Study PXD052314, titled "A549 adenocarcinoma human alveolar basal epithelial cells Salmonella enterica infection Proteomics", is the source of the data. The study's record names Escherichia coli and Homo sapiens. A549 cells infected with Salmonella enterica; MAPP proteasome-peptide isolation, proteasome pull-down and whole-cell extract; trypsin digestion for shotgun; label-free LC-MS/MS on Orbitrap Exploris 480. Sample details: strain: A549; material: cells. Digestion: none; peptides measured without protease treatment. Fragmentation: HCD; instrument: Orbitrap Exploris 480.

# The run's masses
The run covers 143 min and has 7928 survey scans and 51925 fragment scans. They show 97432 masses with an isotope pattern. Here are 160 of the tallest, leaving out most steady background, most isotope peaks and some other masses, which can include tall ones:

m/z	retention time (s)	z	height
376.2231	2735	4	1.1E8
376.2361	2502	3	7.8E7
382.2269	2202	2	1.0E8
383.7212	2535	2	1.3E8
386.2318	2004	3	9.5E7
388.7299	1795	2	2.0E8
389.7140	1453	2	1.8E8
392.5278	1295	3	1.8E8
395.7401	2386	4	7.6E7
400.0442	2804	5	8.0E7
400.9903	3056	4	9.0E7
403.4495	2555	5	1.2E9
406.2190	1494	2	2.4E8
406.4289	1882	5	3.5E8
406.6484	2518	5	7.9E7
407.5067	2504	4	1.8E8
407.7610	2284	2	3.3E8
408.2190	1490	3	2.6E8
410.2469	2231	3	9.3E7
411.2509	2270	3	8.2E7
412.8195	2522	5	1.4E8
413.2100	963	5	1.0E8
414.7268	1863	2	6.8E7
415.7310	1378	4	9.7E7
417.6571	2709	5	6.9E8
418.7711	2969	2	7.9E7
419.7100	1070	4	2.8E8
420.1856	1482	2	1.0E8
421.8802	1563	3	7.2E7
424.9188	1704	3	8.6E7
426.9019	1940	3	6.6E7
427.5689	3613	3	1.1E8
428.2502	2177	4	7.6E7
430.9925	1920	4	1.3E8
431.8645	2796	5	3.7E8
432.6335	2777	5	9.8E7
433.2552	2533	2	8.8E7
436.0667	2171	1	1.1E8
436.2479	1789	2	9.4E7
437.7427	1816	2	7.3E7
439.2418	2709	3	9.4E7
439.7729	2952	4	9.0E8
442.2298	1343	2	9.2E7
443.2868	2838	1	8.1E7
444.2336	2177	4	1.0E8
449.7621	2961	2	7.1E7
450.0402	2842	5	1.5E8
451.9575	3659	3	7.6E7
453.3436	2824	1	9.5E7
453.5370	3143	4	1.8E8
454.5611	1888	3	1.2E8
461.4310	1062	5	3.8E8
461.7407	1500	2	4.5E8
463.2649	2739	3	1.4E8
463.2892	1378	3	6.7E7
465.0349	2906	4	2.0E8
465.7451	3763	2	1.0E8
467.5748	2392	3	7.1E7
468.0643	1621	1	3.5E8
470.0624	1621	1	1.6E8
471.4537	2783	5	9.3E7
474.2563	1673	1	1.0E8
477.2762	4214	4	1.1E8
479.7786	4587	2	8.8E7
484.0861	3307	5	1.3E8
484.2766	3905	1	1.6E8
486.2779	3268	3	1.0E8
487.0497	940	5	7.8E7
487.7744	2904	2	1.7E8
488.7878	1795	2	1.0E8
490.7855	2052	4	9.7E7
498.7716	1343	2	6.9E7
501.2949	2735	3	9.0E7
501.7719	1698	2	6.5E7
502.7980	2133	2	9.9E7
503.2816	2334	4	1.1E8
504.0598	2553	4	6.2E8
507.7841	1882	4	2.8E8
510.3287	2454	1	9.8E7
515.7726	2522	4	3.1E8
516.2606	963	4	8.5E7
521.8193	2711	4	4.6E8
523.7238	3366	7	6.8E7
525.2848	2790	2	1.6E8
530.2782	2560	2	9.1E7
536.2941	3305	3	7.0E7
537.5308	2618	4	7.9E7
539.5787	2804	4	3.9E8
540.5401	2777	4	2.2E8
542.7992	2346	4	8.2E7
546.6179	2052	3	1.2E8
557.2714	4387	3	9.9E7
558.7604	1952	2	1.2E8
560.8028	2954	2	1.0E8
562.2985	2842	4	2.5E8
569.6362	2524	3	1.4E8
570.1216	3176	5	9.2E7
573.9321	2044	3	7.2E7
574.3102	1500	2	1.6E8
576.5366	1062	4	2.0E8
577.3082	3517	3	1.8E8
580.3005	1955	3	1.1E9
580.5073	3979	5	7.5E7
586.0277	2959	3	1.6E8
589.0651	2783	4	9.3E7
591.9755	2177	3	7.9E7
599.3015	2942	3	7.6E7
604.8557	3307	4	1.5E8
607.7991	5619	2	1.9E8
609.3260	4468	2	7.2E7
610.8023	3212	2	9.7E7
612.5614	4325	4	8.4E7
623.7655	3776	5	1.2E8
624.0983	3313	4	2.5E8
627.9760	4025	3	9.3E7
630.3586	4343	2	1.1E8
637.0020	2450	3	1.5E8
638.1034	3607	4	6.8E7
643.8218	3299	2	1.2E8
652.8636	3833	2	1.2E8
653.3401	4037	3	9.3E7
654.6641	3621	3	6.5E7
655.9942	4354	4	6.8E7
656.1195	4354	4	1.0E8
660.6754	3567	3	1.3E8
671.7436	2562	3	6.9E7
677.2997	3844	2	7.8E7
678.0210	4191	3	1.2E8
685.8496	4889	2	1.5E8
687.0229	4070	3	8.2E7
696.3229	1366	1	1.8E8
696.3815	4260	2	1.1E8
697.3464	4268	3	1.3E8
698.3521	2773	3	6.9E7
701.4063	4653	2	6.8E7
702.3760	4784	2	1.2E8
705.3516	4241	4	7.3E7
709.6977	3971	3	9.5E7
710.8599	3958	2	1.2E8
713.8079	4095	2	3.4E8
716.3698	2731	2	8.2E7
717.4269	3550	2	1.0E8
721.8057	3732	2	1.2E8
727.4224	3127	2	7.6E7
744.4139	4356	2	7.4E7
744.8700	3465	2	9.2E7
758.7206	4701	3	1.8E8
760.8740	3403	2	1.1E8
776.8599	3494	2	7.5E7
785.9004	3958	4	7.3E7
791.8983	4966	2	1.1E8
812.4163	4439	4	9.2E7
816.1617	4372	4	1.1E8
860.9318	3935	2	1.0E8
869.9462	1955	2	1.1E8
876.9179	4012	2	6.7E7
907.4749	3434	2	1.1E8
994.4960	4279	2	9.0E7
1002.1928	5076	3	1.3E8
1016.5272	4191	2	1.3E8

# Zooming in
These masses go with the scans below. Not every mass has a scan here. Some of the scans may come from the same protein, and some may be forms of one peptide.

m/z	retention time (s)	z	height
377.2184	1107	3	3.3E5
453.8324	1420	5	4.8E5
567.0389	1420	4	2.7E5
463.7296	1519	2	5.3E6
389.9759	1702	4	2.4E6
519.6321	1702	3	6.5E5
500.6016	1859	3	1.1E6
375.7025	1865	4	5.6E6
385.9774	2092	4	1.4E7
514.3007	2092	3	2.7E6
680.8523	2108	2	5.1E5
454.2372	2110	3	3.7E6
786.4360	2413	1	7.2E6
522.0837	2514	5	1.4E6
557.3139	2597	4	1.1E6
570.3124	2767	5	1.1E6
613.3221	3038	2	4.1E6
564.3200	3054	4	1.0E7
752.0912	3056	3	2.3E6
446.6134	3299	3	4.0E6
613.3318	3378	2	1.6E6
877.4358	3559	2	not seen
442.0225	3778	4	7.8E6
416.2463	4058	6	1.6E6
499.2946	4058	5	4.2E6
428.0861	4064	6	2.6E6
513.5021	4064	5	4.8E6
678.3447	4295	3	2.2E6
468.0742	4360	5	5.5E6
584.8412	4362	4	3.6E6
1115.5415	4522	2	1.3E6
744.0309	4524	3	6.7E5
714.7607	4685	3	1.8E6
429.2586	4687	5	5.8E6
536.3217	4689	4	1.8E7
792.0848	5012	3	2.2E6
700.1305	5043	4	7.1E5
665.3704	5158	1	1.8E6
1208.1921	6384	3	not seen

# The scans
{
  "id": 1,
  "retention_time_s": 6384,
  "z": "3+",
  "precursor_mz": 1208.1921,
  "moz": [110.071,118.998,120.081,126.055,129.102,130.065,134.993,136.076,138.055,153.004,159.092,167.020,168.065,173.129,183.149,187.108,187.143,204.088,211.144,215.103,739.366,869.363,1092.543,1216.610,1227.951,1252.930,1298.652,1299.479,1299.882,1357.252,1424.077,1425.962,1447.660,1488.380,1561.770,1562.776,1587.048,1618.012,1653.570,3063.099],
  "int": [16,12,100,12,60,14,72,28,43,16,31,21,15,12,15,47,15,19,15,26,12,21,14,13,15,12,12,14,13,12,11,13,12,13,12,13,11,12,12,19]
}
Call: unassigned

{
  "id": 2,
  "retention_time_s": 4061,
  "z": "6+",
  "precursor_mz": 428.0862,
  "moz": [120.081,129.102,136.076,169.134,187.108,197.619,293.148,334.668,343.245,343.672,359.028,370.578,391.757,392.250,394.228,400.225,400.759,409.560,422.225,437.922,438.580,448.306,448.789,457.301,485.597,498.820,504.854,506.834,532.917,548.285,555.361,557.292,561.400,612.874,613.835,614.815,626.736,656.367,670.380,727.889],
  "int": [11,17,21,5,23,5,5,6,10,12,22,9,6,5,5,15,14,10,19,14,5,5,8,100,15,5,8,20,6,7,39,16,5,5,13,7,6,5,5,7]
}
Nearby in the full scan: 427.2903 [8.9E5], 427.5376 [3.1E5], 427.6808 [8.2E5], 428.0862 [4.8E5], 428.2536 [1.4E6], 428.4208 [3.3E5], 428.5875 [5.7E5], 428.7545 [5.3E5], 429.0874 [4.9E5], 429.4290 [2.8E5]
Call: ARGHYTIGKEIIDPVLDRIRKL - near certain
Peak assignments: 343.245 is y5++; 400.759 is y6++; 457.301 is y7++; 506.834 is y8++; 555.361 is y9++; 370.578 is y9+++; 612.874 is y10++; 422.225 is b4+; 293.148 is b5++; 343.672 is b6++; 557.292 is b10++; 613.835 is b11++; 409.560 is b11+++; 670.380 is b12++; 727.889 is b13++; 485.597 is b13+++; 391.757 is y6-H2O++; 448.789 is y7-NH3++; 334.668 is b6-H2O++; 548.285 is b10-H2O++; 394.228 is a4+; 136.076 is imm(Y)

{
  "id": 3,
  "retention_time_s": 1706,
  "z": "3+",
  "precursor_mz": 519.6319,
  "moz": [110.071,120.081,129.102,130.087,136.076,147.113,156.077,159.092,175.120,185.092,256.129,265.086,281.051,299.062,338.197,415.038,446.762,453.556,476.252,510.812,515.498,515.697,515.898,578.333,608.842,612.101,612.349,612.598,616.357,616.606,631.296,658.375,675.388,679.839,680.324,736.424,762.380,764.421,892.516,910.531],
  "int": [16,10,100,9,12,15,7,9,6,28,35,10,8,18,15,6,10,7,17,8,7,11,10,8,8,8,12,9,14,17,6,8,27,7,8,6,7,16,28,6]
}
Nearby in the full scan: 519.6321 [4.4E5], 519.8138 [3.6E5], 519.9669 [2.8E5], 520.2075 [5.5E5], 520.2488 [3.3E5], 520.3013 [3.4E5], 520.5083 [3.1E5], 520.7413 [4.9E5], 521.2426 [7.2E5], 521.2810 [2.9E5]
Call: (ac)-AKVAKDLNPGVKKM(ox) - very likely
Peak assignments: 578.333 is y5+; 675.388 is y6+; 338.197 is y6++; 608.842 is y11++; 658.375 is y12++

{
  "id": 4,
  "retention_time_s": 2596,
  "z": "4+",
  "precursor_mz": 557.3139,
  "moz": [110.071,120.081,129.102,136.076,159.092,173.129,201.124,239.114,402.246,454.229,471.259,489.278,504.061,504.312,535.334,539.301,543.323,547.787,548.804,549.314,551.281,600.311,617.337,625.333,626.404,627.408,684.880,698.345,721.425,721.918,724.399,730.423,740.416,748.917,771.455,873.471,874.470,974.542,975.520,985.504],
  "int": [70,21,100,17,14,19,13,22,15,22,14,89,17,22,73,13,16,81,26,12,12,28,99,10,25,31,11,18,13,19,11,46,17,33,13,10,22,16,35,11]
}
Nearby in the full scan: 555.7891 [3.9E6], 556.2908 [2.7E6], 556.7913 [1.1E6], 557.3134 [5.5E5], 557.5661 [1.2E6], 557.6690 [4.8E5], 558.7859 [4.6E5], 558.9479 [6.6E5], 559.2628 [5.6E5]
Call: KDLNPGVKKMSLGQLQSARGV - very likely
Peak assignments: 402.246 is y4+; 489.278 is y5+; 617.337 is y6+; 730.423 is y7+; 471.259 is b4+; 625.333 is b6+; 724.399 is b7+; 748.917 is b14++; 600.311 is y6-NH3+; 454.229 is b4-NH3+; 551.281 is b5-NH3+

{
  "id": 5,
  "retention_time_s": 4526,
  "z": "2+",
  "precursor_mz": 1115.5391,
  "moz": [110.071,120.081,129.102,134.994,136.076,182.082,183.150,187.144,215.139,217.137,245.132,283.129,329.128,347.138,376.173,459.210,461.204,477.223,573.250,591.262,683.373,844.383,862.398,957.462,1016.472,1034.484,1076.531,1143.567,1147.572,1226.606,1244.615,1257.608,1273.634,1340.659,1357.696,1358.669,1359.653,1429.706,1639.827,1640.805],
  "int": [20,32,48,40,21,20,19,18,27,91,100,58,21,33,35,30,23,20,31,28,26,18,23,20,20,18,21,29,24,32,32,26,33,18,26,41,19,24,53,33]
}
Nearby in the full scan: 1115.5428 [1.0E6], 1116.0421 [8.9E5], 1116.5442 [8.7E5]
Call: MIMTNPIATGKDPTFDTITY - near certain
Peak assignments: 182.082 is y1+; 283.129 is y2+; 957.462 is y8+; 1257.608 is y11+; 1358.669 is y12+; 1429.706 is y13+; 1639.827 is y15+; 245.132 is b2+; 376.173 is b3+; 477.223 is b4+; 591.262 is b5+; 1273.634 is b12+; 1340.659 is y12-H2O+; 459.210 is b4-H2O+; 573.250 is b5-H2O+; 217.137 is a2+; 187.144 is internal-TI-CO; 215.139 is internal-TI; 329.128 is internal-MTN-H2O; 347.138 is internal-MTN; 461.204 is internal-DPTF; 120.081 is imm(F); 136.076 is imm(Y)

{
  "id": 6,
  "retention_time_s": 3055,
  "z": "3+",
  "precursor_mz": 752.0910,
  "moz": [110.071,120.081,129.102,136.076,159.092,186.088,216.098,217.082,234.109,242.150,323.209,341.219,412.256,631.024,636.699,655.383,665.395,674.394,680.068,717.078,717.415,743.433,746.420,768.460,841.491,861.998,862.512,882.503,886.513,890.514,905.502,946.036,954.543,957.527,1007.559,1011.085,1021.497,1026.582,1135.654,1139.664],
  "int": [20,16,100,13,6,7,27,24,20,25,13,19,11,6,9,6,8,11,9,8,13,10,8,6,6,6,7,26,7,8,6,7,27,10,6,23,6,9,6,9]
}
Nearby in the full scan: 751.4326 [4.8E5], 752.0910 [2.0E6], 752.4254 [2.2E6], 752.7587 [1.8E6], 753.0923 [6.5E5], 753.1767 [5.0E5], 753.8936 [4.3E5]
Call: (ac)-AKVAKDLNPGVKKMSLGQLQS - near certain
Peak assignments: 234.109 is y2+; 957.527 is y18++; 242.150 is b2+; 341.219 is b3+; 412.256 is b4+; 655.383 is b6+; 768.460 is b7+; 882.503 is b8+; 1135.654 is b11+; 861.998 is b16++; 890.514 is b17++; 954.543 is b18++; 1011.085 is b19++; 216.098 is y2-H2O+; 217.082 is y2-NH3+; 323.209 is b3-H2O+; 946.036 is b18-NH3++; 746.420 is p-NH3+++; 186.088 is internal-GQ

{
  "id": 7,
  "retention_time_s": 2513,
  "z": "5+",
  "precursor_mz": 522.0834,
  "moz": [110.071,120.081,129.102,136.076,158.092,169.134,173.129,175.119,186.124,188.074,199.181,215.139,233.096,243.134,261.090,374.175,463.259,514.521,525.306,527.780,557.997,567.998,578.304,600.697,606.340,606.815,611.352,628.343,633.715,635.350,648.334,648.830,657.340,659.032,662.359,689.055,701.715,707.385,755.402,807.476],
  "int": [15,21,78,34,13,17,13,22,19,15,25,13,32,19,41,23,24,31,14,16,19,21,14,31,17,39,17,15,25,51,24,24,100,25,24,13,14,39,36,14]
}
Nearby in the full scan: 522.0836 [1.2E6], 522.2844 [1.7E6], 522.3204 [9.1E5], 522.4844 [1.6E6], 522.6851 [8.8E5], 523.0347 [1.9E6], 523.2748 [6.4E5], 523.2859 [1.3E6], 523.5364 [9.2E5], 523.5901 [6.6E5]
Call: MELIPKEKQPVTGTEGAFYRRR - very likely
Peak assignments: 175.119 is y1+; 463.259 is y7++; 527.780 is y8++; 578.304 is y9++; 606.815 is y10++; 657.340 is y11++; 755.402 is y13++; 707.385 is y18+++; 261.090 is b2+; 374.175 is b3+; 158.092 is y1-NH3+; 648.334 is y11-H2O++; 648.830 is y11-NH3++; 233.096 is a2+; 215.139 is internal-EL-CO; 243.134 is internal-EL; 611.352 is internal-PKEKQ; 120.081 is imm(F); 136.076 is imm(Y)

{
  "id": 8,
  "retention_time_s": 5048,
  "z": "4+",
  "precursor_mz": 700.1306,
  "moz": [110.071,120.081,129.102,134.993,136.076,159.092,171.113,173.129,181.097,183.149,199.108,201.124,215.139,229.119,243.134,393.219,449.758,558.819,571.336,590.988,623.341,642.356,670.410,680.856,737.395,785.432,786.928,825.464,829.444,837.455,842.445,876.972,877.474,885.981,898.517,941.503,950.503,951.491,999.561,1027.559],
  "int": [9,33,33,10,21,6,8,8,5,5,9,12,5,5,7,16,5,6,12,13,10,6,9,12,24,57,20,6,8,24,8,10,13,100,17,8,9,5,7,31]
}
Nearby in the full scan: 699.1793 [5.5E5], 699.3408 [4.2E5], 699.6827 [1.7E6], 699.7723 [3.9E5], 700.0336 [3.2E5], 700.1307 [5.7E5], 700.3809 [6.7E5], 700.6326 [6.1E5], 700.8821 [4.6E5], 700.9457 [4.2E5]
Call: PRAVFVDLEPTVIDEIRNGPYRQL - very likely
Peak assignments: 558.819 is y9++; 623.341 is y10++; 680.856 is y11++; 737.395 is y12++; 786.928 is y13++; 837.455 is y14++; 885.981 is y15++; 590.988 is y15+++; 950.503 is y16++; 571.336 is b5+; 670.410 is b6+; 785.432 is b7+; 393.219 is b7++; 898.517 is b8+; 449.758 is b8++; 1027.559 is b9+; 243.134 is y2-NH3+; 876.972 is y15-H2O++; 877.474 is y15-NH3++; 941.503 is y16-H2O++; 999.561 is a9+; 171.113 is internal-AV; 173.129 is internal-TV-CO; 181.097 is internal-PT-H2O; 199.108 is internal-PT; 201.124 is internal-TV; 229.119 is internal-DL; 120.081 is imm(F); 136.076 is imm(Y)

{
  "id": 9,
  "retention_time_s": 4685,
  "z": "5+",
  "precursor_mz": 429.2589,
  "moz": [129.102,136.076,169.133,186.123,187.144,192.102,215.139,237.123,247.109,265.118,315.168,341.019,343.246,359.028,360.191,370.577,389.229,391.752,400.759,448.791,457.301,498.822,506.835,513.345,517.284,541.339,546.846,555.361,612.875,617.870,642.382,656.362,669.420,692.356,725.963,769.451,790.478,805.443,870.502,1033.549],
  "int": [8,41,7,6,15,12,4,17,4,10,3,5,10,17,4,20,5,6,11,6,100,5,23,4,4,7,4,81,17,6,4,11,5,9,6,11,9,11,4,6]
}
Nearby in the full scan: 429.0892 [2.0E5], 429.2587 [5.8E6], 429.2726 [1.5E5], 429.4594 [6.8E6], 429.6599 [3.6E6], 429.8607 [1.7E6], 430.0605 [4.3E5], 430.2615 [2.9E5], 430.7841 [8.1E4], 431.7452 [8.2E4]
Relative to scan 2, the neutral mass is about 421.22 Da lighter. The peaks in common include that scan's y5++, y6++, y7++, y8++, y9++, y9+++ and y10++. Shifted by that mass, divided by the ion's charge: that scan's b13++ to 517.284 (b9++ here).
Call: YTIGKEIIDPVLDRIRKL - near certain
Peak assignments: 343.246 is y5++; 400.759 is y6++; 457.301 is y7++; 506.835 is y8++; 555.361 is y9++; 370.577 is y9+++; 612.875 is y10++; 669.420 is y11++; 725.963 is y12++; 790.478 is y13++; 265.118 is b2+; 692.356 is b6+; 805.443 is b7+; 1033.549 is b9+; 517.284 is b9++; 391.752 is y6-H2O++; 448.791 is y7-NH3++; 546.846 is y9-NH3++; 247.109 is b2-H2O+; 360.191 is b3-H2O+; 237.123 is a2+; 186.123 is internal-GK; 187.144 is internal-TI-CO; 215.139 is internal-TI; 315.168 is internal-GKE; 136.076 is imm(Y)

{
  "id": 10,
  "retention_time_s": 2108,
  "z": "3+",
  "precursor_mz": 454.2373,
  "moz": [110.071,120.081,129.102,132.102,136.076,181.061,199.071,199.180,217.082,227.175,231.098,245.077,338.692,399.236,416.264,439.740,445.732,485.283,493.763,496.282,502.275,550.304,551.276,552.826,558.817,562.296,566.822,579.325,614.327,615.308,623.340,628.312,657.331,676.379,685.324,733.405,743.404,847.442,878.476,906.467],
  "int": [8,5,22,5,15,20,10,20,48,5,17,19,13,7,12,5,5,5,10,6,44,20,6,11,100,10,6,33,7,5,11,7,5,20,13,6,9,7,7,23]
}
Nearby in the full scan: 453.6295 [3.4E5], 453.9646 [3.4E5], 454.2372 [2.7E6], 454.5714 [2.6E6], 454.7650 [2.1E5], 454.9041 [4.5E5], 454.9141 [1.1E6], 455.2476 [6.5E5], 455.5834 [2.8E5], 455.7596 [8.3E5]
Call: DEIRNGPYRQL - near certain
Peak assignments: 132.102 is y1+; 416.264 is y3+; 579.325 is y4+; 676.379 is y5+; 338.692 is y5++; 733.405 is y6+; 847.442 is y7+; 502.275 is y8++; 558.817 is y9++; 623.340 is y10++; 245.077 is b2+; 685.324 is b6+; 551.276 is b9++; 615.308 is b10++; 399.236 is y3-NH3+; 562.296 is y4-NH3+; 493.763 is y8-NH3++; 550.304 is y9-NH3++; 217.082 is a2+; 657.331 is a6+; 136.076 is imm(Y)

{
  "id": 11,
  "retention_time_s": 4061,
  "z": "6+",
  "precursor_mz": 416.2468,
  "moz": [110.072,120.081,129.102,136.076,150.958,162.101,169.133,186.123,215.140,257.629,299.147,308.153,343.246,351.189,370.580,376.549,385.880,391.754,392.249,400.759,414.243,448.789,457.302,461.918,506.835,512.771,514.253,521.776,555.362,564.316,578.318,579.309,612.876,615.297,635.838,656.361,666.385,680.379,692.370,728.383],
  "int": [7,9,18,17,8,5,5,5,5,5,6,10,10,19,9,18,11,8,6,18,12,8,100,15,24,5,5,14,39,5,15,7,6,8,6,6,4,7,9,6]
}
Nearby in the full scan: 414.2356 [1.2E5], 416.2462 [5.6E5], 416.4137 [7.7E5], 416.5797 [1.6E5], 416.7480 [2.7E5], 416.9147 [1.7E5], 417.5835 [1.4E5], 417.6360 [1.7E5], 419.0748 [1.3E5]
Compared with scan 2, this peptide measures about 71.04 Da lighter. Recurring here: scan 2's y5++, y6++, y7++, y8++, y9++, y9+++ and y10++. Shifted by that mass, divided by the ion's charge: scan 2's b4+ to 351.189 (b3+ here), b5++ to 257.629 (b4++ here), b6++ to 308.153 (b5++ here), b10++ to 521.776 (b9++ here), b11++ to 578.318 (b10++ here).
Call: RGHYTIGKEIIDPVLDRIRKL - near certain
Peak assignments: 343.246 is y5++; 400.759 is y6++; 457.302 is y7++; 506.835 is y8++; 555.362 is y9++; 370.580 is y9+++; 612.876 is y10++; 351.189 is b3+; 514.253 is b4+; 257.629 is b4++; 615.297 is b5+; 308.153 is b5++; 728.383 is b6+; 521.776 is b9++; 578.318 is b10++; 385.880 is b10+++; 692.370 is b12++; 461.918 is b12+++; 391.754 is y6-H2O++; 392.249 is y6-NH3++; 448.789 is y7-NH3++; 299.147 is b5-H2O++; 512.771 is b9-H2O++; 186.123 is internal-GK; 215.140 is internal-TI; 110.072 is imm(H); 136.076 is imm(Y)

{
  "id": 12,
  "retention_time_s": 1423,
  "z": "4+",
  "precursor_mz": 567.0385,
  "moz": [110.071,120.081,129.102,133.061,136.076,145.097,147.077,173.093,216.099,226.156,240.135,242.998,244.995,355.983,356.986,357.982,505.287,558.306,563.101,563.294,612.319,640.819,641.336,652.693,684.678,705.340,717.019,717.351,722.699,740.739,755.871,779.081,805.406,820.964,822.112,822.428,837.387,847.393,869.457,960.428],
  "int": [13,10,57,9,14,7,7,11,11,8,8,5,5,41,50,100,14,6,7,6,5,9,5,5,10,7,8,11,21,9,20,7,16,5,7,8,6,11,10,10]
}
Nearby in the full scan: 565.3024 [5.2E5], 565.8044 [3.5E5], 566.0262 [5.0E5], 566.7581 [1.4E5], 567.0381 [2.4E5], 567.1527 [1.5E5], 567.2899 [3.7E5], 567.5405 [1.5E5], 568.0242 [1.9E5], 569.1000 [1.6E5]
Call: VNDAQKVTEGQQERLERQH - very likely
Peak assignments: 612.319 is y9++; 640.819 is y10++; 705.340 is y11++; 755.871 is y12++; 805.406 is y13++; 869.457 is y14++; 684.678 is y17+++; 722.699 is y18+++; 110.071 is imm(H)

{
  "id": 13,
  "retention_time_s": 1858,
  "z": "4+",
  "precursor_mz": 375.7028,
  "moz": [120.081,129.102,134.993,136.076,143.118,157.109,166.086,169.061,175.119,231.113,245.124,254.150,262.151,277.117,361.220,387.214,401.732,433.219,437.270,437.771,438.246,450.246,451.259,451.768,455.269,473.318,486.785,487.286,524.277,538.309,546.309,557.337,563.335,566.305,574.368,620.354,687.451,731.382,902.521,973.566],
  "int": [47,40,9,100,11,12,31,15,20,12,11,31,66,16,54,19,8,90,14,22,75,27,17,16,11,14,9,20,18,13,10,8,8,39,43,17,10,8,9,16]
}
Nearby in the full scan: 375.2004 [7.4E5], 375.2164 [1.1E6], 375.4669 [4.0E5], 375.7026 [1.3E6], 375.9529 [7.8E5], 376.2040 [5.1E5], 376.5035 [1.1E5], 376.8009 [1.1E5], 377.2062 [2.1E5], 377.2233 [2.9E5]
Call: MDSKYSTLTARVK - very likely
Peak assignments: 473.318 is y4+; 574.368 is y5+; 687.451 is y6+; 129.102 is y1-H2O+; 557.337 is y5-NH3+; 136.076 is imm(Y)

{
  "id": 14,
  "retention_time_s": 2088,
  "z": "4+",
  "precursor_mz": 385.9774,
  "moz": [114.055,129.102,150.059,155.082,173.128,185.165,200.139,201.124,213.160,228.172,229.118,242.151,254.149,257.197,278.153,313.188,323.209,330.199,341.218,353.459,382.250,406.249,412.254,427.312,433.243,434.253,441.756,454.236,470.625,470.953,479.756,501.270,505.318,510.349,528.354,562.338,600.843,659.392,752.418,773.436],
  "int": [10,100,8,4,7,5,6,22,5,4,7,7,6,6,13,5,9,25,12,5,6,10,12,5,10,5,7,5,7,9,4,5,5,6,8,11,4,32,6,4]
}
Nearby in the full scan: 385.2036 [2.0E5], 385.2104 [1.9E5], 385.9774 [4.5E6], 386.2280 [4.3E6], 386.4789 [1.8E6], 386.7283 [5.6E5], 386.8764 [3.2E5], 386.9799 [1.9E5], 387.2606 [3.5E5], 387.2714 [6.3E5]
Against scan 3, the neutral mass is about 15.99 Da lighter. Moved by the same mass, divided by the ion's charge: that scan's y5+ to 562.338, y6+ to 659.392, y6++ to 330.199, y11++ to 600.843.
Call: (ac)-AKVAKDLNPGVKKM - near certain
Peak assignments: 150.059 is y1+; 278.153 is y2+; 406.249 is y3+; 505.318 is y4+; 562.338 is y5+; 659.392 is y6+; 330.199 is y6++; 773.436 is y7+; 600.843 is y11++; 114.055 is b1+; 242.151 is b2+; 341.218 is b3+; 412.254 is b4+; 441.756 is b8++; 323.209 is b3-H2O+; 433.243 is b8-NH3++; 155.082 is internal-PG; 200.139 is internal-AK; 201.124 is internal-DL-CO; 228.172 is internal-KV; 229.118 is internal-DL; 254.149 is internal-PGV; 257.197 is internal-KK

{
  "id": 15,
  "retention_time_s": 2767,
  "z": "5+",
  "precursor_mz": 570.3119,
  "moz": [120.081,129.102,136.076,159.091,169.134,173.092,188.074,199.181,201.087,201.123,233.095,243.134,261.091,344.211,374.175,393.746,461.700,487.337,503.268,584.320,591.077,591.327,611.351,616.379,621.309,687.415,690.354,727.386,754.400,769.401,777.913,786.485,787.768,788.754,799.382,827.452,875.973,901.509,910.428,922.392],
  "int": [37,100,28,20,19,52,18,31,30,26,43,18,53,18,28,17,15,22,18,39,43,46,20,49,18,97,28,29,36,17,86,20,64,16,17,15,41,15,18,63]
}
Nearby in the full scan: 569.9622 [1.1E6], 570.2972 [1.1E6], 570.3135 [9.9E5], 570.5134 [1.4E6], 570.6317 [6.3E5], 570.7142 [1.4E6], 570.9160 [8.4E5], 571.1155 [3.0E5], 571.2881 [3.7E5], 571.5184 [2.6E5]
Against scan 7, this peptide measures about 241.14 Da heavier. The peaks in common include scan 7's b2+ and b3+. Moved by the same mass, divided by the ion's charge: that scan's y10++ to 727.386 (y12++ here), y11++ to 777.913 (y13++ here), y13++ to 875.973 (y15++ here), y18+++ to 787.768 (y20+++ here).
Call: MELIPKEKQPVTGTEGAFYRRRQL - very likely
Peak assignments: 727.386 is y12++; 777.913 is y13++; 827.452 is y14++; 875.973 is y15++; 787.768 is y20+++; 261.091 is b2+; 374.175 is b3+; 584.320 is b5+; 243.134 is y2-NH3+; 769.401 is y13-NH3++; 233.095 is a2+; 611.351 is internal-PKEKQ; 120.081 is imm(F); 136.076 is imm(Y)
Probably mixed in: AEKYEWDVAEARKI, charge 3, m/z 569.96; its peaks: 201.087 is b2+; 487.337 is y4+; 616.379 is y5+; 687.415 is y6+; 786.485 is y7+; 901.509 is y8+; 922.392 is b7+

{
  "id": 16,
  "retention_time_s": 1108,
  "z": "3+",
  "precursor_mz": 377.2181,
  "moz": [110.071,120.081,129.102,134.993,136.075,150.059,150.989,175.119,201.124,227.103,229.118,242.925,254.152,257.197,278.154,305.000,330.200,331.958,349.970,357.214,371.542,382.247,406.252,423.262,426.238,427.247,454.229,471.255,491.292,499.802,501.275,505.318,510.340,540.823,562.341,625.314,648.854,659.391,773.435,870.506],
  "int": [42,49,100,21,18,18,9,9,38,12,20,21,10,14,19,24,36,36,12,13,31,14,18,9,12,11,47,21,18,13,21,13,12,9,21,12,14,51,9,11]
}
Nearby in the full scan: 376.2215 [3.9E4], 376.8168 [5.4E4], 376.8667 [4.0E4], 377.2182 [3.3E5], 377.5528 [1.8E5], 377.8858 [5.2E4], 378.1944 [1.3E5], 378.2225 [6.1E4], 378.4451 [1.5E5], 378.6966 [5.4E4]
Against scan 14, this peptide measures about 411.25 Da lighter. Recurring here: scan 14's y1+, y2+, y3+, y4+, y5+, y6+, y6++ and y7+.
Call: KDLNPGVKKM - near certain
Peak assignments: 150.059 is y1+; 278.154 is y2+; 406.252 is y3+; 505.318 is y4+; 562.341 is y5+; 659.391 is y6+; 330.200 is y6++; 773.435 is y7+; 501.275 is y9++; 357.214 is b3+; 471.255 is b4+; 227.103 is b2-NH3+; 454.229 is b4-NH3+; 371.542 is p-NH3+++; 254.152 is internal-PGV; 382.247 is internal-PGVK; 510.340 is internal-PGVKK

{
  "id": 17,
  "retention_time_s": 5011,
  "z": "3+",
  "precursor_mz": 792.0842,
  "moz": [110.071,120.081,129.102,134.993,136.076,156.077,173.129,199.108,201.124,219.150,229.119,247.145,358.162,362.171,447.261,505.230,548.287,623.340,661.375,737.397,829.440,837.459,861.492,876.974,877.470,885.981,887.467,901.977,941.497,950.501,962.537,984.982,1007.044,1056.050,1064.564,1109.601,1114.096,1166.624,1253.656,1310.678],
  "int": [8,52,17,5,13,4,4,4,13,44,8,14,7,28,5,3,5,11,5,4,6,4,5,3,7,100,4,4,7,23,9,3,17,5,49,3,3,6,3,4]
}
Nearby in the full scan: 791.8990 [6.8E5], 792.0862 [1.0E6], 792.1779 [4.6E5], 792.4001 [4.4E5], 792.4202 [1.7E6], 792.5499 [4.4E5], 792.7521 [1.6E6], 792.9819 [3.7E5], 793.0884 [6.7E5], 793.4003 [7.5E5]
Compared with scan 8, this peptide measures about 423.26 Da lighter. Recurring here: scan 8's y10++, y12++, y14++, y15++ and y16++. Shifted by that mass: that scan's b6+ to 247.145 (b2+ here), b7+ to 362.171 (b3+ here).
Call: FVDLEPTVIDEIRNGPYRQL - very likely
Peak assignments: 623.340 is y10++; 737.397 is y12++; 837.459 is y14++; 885.981 is y15++; 950.501 is y16++; 1007.044 is y17++; 1064.564 is y18++; 1114.096 is y19++; 247.145 is b2+; 362.171 is b3+; 876.974 is y15-H2O++; 877.470 is y15-NH3++; 941.497 is y16-H2O++; 1056.050 is y18-NH3++; 219.150 is a2+; 173.129 is internal-TV-CO; 199.108 is internal-PT; 201.124 is internal-TV; 229.119 is internal-DL; 358.162 is internal-DLE; 120.081 is imm(F); 136.076 is imm(Y)
Probably mixed in: GGGTGSGFTSLLMERL, charge 2, m/z 791.90; its peaks: 548.287 is y4+; 661.375 is y5+; 861.492 is y7+; 962.537 is y8+; 1109.601 is y9+; 1166.624 is y10+; 1253.656 is y11+; 1310.678 is y12+

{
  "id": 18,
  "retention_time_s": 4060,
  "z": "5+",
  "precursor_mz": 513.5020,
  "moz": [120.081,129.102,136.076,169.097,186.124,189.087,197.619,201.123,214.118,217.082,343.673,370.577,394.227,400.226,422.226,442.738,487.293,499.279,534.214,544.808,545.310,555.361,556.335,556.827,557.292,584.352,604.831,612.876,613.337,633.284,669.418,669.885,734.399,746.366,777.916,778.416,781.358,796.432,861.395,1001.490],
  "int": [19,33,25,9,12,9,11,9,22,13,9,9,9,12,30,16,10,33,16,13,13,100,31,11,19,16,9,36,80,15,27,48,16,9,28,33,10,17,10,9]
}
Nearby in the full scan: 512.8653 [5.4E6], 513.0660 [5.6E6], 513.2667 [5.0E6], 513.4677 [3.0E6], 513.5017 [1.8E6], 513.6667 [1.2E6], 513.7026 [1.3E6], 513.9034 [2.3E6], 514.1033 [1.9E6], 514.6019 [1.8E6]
The same neutral mass as scan 2, at another charge and at about the same time. Shared peaks include that scan's b4+, b6++, b10++, y9++, y9+++ and y10++.
Call: ARGHYTIGKEIIDPVLDRIRKL - very likely
Peak assignments: 555.361 is y9++; 370.577 is y9+++; 612.876 is y10++; 669.418 is y11++; 422.226 is b4+; 343.673 is b6++; 557.292 is b10++; 604.831 is b11-H2O++; 136.076 is imm(Y)

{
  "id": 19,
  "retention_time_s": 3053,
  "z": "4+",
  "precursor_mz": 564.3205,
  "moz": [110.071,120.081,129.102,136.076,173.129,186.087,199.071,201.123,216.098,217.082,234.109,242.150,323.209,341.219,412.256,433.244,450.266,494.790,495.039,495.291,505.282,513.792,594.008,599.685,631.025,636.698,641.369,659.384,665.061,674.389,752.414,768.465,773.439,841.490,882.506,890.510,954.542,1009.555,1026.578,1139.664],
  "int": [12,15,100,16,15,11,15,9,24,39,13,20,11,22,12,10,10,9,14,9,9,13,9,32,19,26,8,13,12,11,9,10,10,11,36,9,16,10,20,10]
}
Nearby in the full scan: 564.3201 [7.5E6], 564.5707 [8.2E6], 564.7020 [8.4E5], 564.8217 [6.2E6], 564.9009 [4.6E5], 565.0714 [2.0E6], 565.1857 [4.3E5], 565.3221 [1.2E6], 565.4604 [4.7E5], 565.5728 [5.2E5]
Same neutral mass as scan 6, in a different charge state and at about the same time. Shared peaks include scan 6's b2+, b3+, b4+, b7+, b8+, b17++, b18++ and y2+.
Call: (ac)-AKVAKDLNPGVKKMSLGQLQS - very likely
Peak assignments: 234.109 is y2+; 242.150 is b2+; 341.219 is b3+; 412.256 is b4+; 768.465 is b7+; 882.506 is b8+; 890.510 is b17++; 594.008 is b17+++; 954.542 is b18++; 636.698 is b18+++; 674.389 is b19+++; 216.098 is y2-H2O+; 217.082 is y2-NH3+; 323.209 is b3-H2O+; 433.244 is b8-NH3++

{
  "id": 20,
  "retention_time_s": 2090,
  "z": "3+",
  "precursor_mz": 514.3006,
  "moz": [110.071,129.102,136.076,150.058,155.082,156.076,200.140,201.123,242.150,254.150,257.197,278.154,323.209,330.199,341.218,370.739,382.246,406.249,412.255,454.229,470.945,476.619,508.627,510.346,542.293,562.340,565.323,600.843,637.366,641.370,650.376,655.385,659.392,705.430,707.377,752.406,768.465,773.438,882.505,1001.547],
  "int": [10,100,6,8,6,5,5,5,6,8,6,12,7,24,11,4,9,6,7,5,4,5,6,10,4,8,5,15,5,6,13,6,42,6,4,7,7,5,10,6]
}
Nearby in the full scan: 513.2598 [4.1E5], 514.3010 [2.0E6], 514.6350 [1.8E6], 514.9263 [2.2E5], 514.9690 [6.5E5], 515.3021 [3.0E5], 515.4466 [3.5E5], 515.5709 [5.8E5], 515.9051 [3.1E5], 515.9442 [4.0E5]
Same neutral mass as scan 14, at another charge and at about the same time. The peaks in common include that scan's y1+, y2+, y3+, y5+, y6+, y6++, y7+ and y11++.
Call: (ac)-AKVAKDLNPGVKKM - near certain
Peak assignments: 150.058 is y1+; 278.154 is y2+; 406.249 is y3+; 562.340 is y5+; 659.392 is y6+; 330.199 is y6++; 773.438 is y7+; 1001.547 is y9+; 565.323 is y10++; 600.843 is y11++; 650.376 is y12++; 476.619 is y13+++; 242.150 is b2+; 341.218 is b3+; 412.255 is b4+; 768.465 is b7+; 882.505 is b8+; 641.370 is y12-H2O++; 323.209 is b3-H2O+; 637.366 is b6-H2O+; 508.627 is p-NH3+++; 155.082 is internal-PG; 200.140 is internal-AK; 254.150 is internal-PGV; 257.197 is internal-KK; 382.246 is internal-PGVK

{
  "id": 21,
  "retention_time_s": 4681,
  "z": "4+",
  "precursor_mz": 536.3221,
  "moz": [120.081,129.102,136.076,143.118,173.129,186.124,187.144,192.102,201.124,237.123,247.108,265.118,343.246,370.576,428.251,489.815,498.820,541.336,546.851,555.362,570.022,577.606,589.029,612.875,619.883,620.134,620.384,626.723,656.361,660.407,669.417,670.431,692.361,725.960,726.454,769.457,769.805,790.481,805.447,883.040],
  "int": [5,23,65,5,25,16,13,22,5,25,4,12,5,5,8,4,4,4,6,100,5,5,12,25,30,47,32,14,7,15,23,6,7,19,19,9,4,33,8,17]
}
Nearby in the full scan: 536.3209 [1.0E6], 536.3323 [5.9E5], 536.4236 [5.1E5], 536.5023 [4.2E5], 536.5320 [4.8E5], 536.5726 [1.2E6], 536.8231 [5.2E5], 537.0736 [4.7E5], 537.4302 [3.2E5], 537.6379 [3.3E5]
The same neutral mass as scan 9, in a different charge state and at about the same time. The peaks in common include that scan's b7+, y5++, y9++, y9+++, y10++, y11++, y12++ and y13++.
Call: YTIGKEIIDPVLDRIRKL - near certain
Peak assignments: 343.246 is y5++; 555.362 is y9++; 370.576 is y9+++; 612.875 is y10++; 669.417 is y11++; 725.960 is y12++; 790.481 is y13++; 570.022 is y14+++; 883.040 is y15++; 589.029 is y15+++; 626.723 is y16+++; 660.407 is y17+++; 265.118 is b2+; 692.361 is b6+; 805.447 is b7+; 546.851 is y9-NH3++; 247.108 is b2-H2O+; 237.123 is a2+; 186.124 is internal-GK; 428.251 is internal-IGKE; 136.076 is imm(Y)

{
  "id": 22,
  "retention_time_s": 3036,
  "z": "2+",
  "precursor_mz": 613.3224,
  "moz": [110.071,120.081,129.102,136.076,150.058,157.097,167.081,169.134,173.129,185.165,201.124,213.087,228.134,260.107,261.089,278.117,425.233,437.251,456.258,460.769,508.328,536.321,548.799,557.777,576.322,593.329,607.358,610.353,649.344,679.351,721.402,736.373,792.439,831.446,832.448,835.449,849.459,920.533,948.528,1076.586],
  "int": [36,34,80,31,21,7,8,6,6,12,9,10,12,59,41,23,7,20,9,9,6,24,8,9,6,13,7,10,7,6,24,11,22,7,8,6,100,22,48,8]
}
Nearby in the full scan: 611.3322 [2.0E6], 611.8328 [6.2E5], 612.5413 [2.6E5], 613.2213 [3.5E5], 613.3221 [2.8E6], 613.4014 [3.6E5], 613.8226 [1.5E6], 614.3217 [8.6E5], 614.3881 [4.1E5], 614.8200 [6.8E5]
Call: ISVHVGQAGVQM - near certain
Peak assignments: 150.058 is y1+; 278.117 is y2+; 201.124 is b2+; 437.251 is b4+; 536.321 is b5+; 721.402 is b7+; 792.439 is b8+; 849.459 is b9+; 425.233 is b9++; 948.528 is b10+; 1076.586 is b11+; 260.107 is y2-H2O+; 261.089 is y2-NH3+; 831.446 is b9-H2O+; 173.129 is a2+; 508.328 is a5+; 920.533 is a10+; 129.102 is internal-VG-CO; 157.097 is internal-VG; 228.134 is internal-VQ; 110.071 is imm(H)

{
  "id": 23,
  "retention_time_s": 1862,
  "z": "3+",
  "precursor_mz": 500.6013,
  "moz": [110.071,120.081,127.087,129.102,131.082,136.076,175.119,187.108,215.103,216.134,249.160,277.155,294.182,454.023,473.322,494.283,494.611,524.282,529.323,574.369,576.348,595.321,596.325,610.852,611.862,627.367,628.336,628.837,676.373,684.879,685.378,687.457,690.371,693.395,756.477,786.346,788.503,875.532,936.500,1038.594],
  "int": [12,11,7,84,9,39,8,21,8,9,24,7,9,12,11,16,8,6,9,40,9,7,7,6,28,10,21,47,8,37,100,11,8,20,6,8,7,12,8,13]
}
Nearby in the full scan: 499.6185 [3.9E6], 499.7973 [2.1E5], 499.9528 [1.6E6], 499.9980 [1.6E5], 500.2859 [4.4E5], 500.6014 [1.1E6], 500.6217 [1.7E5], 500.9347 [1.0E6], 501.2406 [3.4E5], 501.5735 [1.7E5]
The same neutral mass as scan 13, in a different charge state and at about the same time. Shared peaks include that scan's y4+, y5+ and y6+.
Call: MDSKYSTLTARVK - near certain
Peak assignments: 473.322 is y4+; 574.369 is y5+; 687.457 is y6+; 788.503 is y7+; 875.532 is y8+; 1038.594 is y9+; 627.367 is y11++; 684.879 is y12++; 129.102 is y1-H2O+; 676.373 is y12-NH3++; 136.076 is imm(Y)

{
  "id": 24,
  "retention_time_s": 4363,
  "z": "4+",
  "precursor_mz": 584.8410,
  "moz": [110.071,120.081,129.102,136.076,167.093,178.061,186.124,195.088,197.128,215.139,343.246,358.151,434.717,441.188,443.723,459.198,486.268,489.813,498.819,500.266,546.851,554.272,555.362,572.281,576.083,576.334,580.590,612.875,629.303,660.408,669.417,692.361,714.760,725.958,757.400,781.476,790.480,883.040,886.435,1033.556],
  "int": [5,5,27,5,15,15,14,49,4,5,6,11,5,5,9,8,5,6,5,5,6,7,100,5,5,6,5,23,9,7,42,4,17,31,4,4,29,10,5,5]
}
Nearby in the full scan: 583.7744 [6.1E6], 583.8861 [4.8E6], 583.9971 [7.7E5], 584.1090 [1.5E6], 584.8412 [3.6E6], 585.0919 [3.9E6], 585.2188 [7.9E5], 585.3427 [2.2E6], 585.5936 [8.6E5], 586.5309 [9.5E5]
Against scan 11, the neutral mass is about 156.10 Da lighter. The peaks in common include that scan's y5++, y9++ and y10++. Shifted by that mass, divided by the ion's charge: that scan's b3+ to 195.088 (b2+ here), b4+ to 358.151 (b3+ here), b5+ to 459.198 (b4+ here), b6+ to 572.281 (b5+ here), b9++ to 443.723 (b8++ here).
Call: GHYTIGKEIIDPVLDRIRKL - near certain
Peak assignments: 343.246 is y5++; 555.362 is y9++; 612.875 is y10++; 669.417 is y11++; 725.958 is y12++; 790.480 is y13++; 883.040 is y15++; 660.408 is y17+++; 714.760 is y18+++; 195.088 is b2+; 358.151 is b3+; 459.198 is b4+; 572.281 is b5+; 629.303 is b6+; 757.400 is b7+; 886.435 is b8+; 443.723 is b8++; 500.266 is b9++; 546.851 is y9-NH3++; 781.476 is y13-H2O++; 441.188 is b4-H2O+; 554.272 is b5-H2O+; 434.717 is b8-H2O++; 167.093 is a2+; 580.590 is p-NH3++++; 186.124 is internal-GK; 197.128 is internal-PV; 215.139 is internal-TI; 110.071 is imm(H); 136.076 is imm(Y)

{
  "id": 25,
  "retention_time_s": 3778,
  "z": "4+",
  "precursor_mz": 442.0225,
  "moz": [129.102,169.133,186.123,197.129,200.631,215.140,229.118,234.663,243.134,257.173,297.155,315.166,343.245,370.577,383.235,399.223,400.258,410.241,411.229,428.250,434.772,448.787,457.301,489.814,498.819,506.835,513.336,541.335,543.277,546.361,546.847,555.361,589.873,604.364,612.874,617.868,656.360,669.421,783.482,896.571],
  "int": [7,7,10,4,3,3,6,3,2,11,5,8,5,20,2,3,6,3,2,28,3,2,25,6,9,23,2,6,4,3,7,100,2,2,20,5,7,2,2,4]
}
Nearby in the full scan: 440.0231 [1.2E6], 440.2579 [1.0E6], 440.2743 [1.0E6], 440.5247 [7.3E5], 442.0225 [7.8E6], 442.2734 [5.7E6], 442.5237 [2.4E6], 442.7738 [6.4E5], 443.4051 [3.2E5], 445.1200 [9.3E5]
Relative to scan 9, this peptide measures about 377.20 Da lighter. The peaks in common include scan 9's y5++, y7++, y8++, y9++, y9+++, y10++ and y11++. Shifted by that mass: that scan's b6+ to 315.166 (b3+ here), b7+ to 428.250 (b4+ here), b9+ to 656.360 (b6+ here).
Call: GKEIIDPVLDRIRKL - near certain
Peak assignments: 343.245 is y5++; 457.301 is y7++; 506.835 is y8++; 555.361 is y9++; 370.577 is y9+++; 612.874 is y10++; 669.421 is y11++; 186.123 is b2+; 315.166 is b3+; 428.250 is b4+; 541.335 is b5+; 656.360 is b6+; 783.482 is y6-NH3+; 896.571 is y7-NH3+; 448.787 is y7-NH3++; 546.847 is y9-NH3++; 604.364 is y10-NH3++; 297.155 is b3-H2O+; 410.241 is b4-H2O+; 400.258 is a4+; 513.336 is a5+; 169.133 is internal-PV-CO; 197.129 is internal-PV; 215.140 is internal-EI-CO; 229.118 is internal-ID; 243.134 is internal-EI

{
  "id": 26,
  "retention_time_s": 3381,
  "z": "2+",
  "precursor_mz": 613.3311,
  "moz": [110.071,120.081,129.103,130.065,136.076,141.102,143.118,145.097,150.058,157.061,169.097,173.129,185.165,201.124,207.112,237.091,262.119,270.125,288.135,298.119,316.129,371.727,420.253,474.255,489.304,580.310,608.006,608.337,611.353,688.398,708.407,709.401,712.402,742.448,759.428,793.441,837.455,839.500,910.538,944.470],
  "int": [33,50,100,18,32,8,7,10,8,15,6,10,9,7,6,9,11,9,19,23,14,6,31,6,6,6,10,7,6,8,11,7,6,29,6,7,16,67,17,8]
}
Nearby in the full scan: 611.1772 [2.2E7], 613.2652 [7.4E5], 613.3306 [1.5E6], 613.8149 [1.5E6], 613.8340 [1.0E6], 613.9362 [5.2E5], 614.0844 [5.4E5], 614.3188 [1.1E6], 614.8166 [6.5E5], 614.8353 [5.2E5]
Call: EWAPPGVTQKL - very likely
Peak assignments: 489.304 is y4+; 742.448 is y7+; 371.727 is y7++; 839.500 is y8+; 420.253 is y8++; 910.538 is y9+; 316.129 is b2+; 298.119 is b2-H2O+; 288.135 is a2+; 580.310 is internal-PPGVTQ; 611.353 is internal-PGVTQK

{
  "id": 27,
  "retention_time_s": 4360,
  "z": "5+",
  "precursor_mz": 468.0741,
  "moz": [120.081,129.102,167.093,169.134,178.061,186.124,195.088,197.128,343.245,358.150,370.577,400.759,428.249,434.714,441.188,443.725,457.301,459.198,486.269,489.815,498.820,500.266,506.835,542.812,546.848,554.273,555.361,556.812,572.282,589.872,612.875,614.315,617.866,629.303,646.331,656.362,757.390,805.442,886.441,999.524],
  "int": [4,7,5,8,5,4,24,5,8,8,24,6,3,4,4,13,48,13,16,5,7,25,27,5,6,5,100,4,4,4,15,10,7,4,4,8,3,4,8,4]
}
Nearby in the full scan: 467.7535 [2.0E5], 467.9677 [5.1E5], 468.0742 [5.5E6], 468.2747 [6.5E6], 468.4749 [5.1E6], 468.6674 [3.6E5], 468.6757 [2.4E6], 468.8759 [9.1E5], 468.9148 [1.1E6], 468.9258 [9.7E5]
Same neutral mass as scan 24, in a different charge state and at about the same time. Recurring here: scan 24's b5+, b6+, b8+, b8++, b9++, y5++, y9++ and y10++.
Call: GHYTIGKEIIDPVLDRIRKL - near certain
Peak assignments: 343.245 is y5++; 400.759 is y6++; 457.301 is y7++; 506.835 is y8++; 555.361 is y9++; 370.577 is y9+++; 612.875 is y10++; 195.088 is b2+; 358.150 is b3+; 459.198 is b4+; 572.282 is b5+; 629.303 is b6+; 886.441 is b8+; 443.725 is b8++; 999.524 is b9+; 500.266 is b9++; 556.812 is b10++; 546.848 is y9-NH3++; 441.188 is b4-H2O+; 554.273 is b5-H2O+; 167.093 is a2+; 169.134 is internal-PV-CO; 186.124 is internal-GK; 197.128 is internal-PV; 428.249 is internal-IGKE

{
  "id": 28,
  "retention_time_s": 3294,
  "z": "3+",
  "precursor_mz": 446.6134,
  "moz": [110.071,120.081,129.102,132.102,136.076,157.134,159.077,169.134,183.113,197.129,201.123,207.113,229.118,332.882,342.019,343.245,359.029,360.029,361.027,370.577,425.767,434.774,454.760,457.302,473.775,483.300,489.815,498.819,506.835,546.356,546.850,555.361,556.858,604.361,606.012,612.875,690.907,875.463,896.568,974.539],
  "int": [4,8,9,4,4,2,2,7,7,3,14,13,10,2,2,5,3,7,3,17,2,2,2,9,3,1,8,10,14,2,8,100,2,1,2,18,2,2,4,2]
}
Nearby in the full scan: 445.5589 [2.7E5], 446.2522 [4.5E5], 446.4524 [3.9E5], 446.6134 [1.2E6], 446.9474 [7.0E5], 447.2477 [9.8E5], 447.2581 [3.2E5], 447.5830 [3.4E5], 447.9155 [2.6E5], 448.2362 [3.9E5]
Relative to scan 25, the neutral mass is about 427.24 Da lighter. The peaks in common include that scan's y5++, y7++, y8++, y9++, y9+++ and y10++. Shifted by that mass: scan 25's b6+ to 229.118 (b2+ here).
Call: IDPVLDRIRKL - near certain
Peak assignments: 132.102 is y1+; 343.245 is y5++; 457.302 is y7++; 506.835 is y8++; 555.361 is y9++; 370.577 is y9+++; 612.875 is y10++; 229.118 is b2+; 896.568 is y7-NH3+; 546.356 is y9-H2O++; 546.850 is y9-NH3++; 604.361 is y10-NH3++; 201.123 is a2+; 169.134 is internal-PV-CO; 197.129 is internal-PV

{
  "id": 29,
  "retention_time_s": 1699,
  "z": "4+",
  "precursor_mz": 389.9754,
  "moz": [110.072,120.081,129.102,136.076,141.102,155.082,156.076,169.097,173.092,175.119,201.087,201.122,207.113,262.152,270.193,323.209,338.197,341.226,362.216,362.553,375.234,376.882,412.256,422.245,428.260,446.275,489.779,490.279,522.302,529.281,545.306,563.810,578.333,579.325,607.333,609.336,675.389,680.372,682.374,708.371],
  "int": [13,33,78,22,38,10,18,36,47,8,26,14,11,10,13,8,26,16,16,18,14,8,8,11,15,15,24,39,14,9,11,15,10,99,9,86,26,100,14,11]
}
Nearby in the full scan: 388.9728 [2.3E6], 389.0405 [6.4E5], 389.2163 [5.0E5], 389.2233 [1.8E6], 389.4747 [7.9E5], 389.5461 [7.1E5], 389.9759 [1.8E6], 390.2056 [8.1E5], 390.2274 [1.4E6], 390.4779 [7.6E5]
Same neutral mass as scan 3, in a different charge state and at about the same time. The peaks in common include scan 3's y5+, y6+ and y6++.
Call: (ac)-AKVAKDLNPGVKKM(ox) - very likely
Peak assignments: 422.245 is y3+; 578.333 is y5+; 675.389 is y6+; 338.197 is y6++; 412.256 is b4+; 490.279 is b9++; 323.209 is b3-H2O+

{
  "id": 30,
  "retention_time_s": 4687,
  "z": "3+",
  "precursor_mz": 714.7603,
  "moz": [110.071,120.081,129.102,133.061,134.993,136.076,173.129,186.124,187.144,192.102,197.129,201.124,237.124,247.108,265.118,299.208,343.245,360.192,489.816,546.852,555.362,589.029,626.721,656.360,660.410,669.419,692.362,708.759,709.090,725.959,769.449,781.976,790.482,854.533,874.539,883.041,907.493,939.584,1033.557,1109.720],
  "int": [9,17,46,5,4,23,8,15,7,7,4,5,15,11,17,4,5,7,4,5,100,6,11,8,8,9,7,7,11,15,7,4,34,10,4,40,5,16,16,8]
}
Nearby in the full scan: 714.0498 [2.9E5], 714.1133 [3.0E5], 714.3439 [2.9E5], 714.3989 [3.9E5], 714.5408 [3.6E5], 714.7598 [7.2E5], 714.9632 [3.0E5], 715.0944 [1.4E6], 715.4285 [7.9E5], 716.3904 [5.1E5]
The same neutral mass as scan 21, in a different charge state and at about the same time. Shared peaks include that scan's y5++, y9++, y11++, y12++, y13++, y15++, y15+++ and y16+++.
Call: YTIGKEIIDPVLDRIRKL - very likely
Peak assignments: 343.245 is y5++; 1109.720 is y9+; 555.362 is y9++; 669.419 is y11++; 725.959 is y12++; 790.482 is y13++; 854.533 is y14++; 883.041 is y15++; 589.029 is y15+++; 939.584 is y16++; 626.721 is y16+++; 265.118 is b2+; 692.362 is b6+; 1033.557 is b9+; 546.852 is y9-NH3++; 660.410 is y11-H2O++; 247.108 is b2-H2O+; 360.192 is b3-H2O+; 237.124 is a2+; 708.759 is p-H2O+++; 709.090 is p-NH3+++; 186.124 is internal-GK; 197.129 is internal-PV; 299.208 is internal-IGK; 136.076 is imm(Y)

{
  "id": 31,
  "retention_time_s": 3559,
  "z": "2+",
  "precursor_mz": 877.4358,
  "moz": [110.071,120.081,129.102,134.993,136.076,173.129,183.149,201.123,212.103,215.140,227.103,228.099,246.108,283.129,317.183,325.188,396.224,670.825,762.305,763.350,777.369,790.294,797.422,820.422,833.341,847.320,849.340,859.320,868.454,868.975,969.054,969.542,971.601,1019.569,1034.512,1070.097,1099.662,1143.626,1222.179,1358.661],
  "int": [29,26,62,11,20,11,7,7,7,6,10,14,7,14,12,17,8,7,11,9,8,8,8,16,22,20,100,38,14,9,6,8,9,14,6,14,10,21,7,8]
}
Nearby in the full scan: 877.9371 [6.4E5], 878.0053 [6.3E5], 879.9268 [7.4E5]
Call: NPIATGKDPTFDTITY - very likely
Peak assignments: 283.129 is y2+; 820.422 is y15++; 212.103 is b2+; 325.188 is b3+; 396.224 is b4+; 797.422 is b8+; 1358.661 is b13+; 670.825 is b13-H2O++; 120.081 is imm(F); 136.076 is imm(Y)

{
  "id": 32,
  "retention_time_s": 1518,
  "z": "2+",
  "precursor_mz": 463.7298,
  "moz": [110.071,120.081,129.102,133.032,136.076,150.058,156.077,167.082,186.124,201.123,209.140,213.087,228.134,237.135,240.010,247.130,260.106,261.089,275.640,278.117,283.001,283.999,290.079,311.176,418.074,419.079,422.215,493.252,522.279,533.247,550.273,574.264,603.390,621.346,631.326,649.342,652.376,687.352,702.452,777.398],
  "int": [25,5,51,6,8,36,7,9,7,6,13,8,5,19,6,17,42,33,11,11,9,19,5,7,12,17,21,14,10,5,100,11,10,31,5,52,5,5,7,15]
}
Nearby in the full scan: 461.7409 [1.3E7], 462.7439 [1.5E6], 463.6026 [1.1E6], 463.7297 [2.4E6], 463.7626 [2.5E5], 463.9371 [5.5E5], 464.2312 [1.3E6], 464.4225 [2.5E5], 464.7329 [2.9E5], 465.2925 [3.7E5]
Compared with scan 22, the neutral mass is about 299.19 Da lighter. Shared peaks include that scan's y1+ and y2+. Moved by the same mass, divided by the ion's charge: that scan's b5+ to 237.135 (b2+ here), b7+ to 422.215 (b4+ here), b8+ to 493.252 (b5+ here), b9+ to 550.273 (b6+ here), b9++ to 275.640 (b6++ here).
Call: HVGQAGVQM - near certain
Peak assignments: 150.058 is y1+; 278.117 is y2+; 237.135 is b2+; 422.215 is b4+; 493.252 is b5+; 247.130 is b5++; 550.273 is b6+; 275.640 is b6++; 649.342 is b7+; 777.398 is b8+; 260.106 is y2-H2O+; 261.089 is y2-NH3+; 533.247 is b6-NH3+; 631.326 is b7-H2O+; 209.140 is a2+; 522.279 is a6+; 621.346 is a7+; 228.134 is internal-VQ; 110.071 is imm(H)

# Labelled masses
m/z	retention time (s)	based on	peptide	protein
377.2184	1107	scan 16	KDLNPGVKKM	LMCD1
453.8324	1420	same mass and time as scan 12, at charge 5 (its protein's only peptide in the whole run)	VNDAQKVTEGQQERLERQH	TRIM28 (rests on one peptide)
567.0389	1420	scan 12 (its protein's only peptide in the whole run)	VNDAQKVTEGQQERLERQH	TRIM28 (rests on one peptide)
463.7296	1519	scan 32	HVGQAGVQM	TUBA4A
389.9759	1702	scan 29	(ac)-AKVAKDLNPGVKKM(ox)	LMCD1
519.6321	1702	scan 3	(ac)-AKVAKDLNPGVKKM(ox)	LMCD1
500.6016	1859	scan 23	MDSKYSTLTARVK	LMCD1
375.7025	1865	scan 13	MDSKYSTLTARVK	LMCD1
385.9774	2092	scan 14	(ac)-AKVAKDLNPGVKKM	LMCD1
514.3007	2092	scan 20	(ac)-AKVAKDLNPGVKKM	LMCD1
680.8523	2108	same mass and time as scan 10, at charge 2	DEIRNGPYRQL	TUBA4A
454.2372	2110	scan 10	DEIRNGPYRQL	TUBA4A
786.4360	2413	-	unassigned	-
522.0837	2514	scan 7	MELIPKEKQPVTGTEGAFYRRR	LMCD1
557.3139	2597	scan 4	KDLNPGVKKMSLGQLQSARGV	LMCD1
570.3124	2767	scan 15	MELIPKEKQPVTGTEGAFYRRRQL	LMCD1
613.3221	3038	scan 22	ISVHVGQAGVQM	TUBA4A
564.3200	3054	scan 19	(ac)-AKVAKDLNPGVKKMSLGQLQS	LMCD1
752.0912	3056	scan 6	(ac)-AKVAKDLNPGVKKMSLGQLQS	LMCD1
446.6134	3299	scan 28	IDPVLDRIRKL	TUBA4A
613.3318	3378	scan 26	EWAPPGVTQKL	LMCD1
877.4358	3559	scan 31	NPIATGKDPTFDTITY	LMCD1
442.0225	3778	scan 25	GKEIIDPVLDRIRKL	TUBA4A
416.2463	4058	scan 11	RGHYTIGKEIIDPVLDRIRKL	TUBA4A
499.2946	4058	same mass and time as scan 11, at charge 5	RGHYTIGKEIIDPVLDRIRKL	TUBA4A
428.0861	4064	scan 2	ARGHYTIGKEIIDPVLDRIRKL	TUBA4A
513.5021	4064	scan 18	ARGHYTIGKEIIDPVLDRIRKL	TUBA4A
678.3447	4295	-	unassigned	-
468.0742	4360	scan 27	GHYTIGKEIIDPVLDRIRKL	TUBA4A
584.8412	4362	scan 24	GHYTIGKEIIDPVLDRIRKL	TUBA4A
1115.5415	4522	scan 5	MIMTNPIATGKDPTFDTITY	LMCD1
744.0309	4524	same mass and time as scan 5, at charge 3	MIMTNPIATGKDPTFDTITY	LMCD1
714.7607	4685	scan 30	YTIGKEIIDPVLDRIRKL	TUBA4A
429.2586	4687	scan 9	YTIGKEIIDPVLDRIRKL	TUBA4A
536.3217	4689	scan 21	YTIGKEIIDPVLDRIRKL	TUBA4A
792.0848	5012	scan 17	FVDLEPTVIDEIRNGPYRQL	TUBA4A
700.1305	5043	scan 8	PRAVFVDLEPTVIDEIRNGPYRQL	TUBA4A
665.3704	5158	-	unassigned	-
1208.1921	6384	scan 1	unassigned	-

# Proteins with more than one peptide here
- Scans 2, 8, 9, 10, 11, 17, 18, 21, 22, 24, 25, 27, 28, 30 and 32: 11 peptides of Tubulin alpha-4A chain (TUBA4A, P68366). These scans cover residues 5-16, 63-86 and 104-125 of its 448 residues.
- Scans 3, 4, 5, 6, 7, 13, 14, 15, 16, 19, 20, 23, 26, 29 and 31: 10 peptides of LIM and cysteine-rich domains protein 1 (LMCD1, Q9NZU5). These scans cover residues 2-26, 74-86, 99-129 and 134-157 of its 365 residues.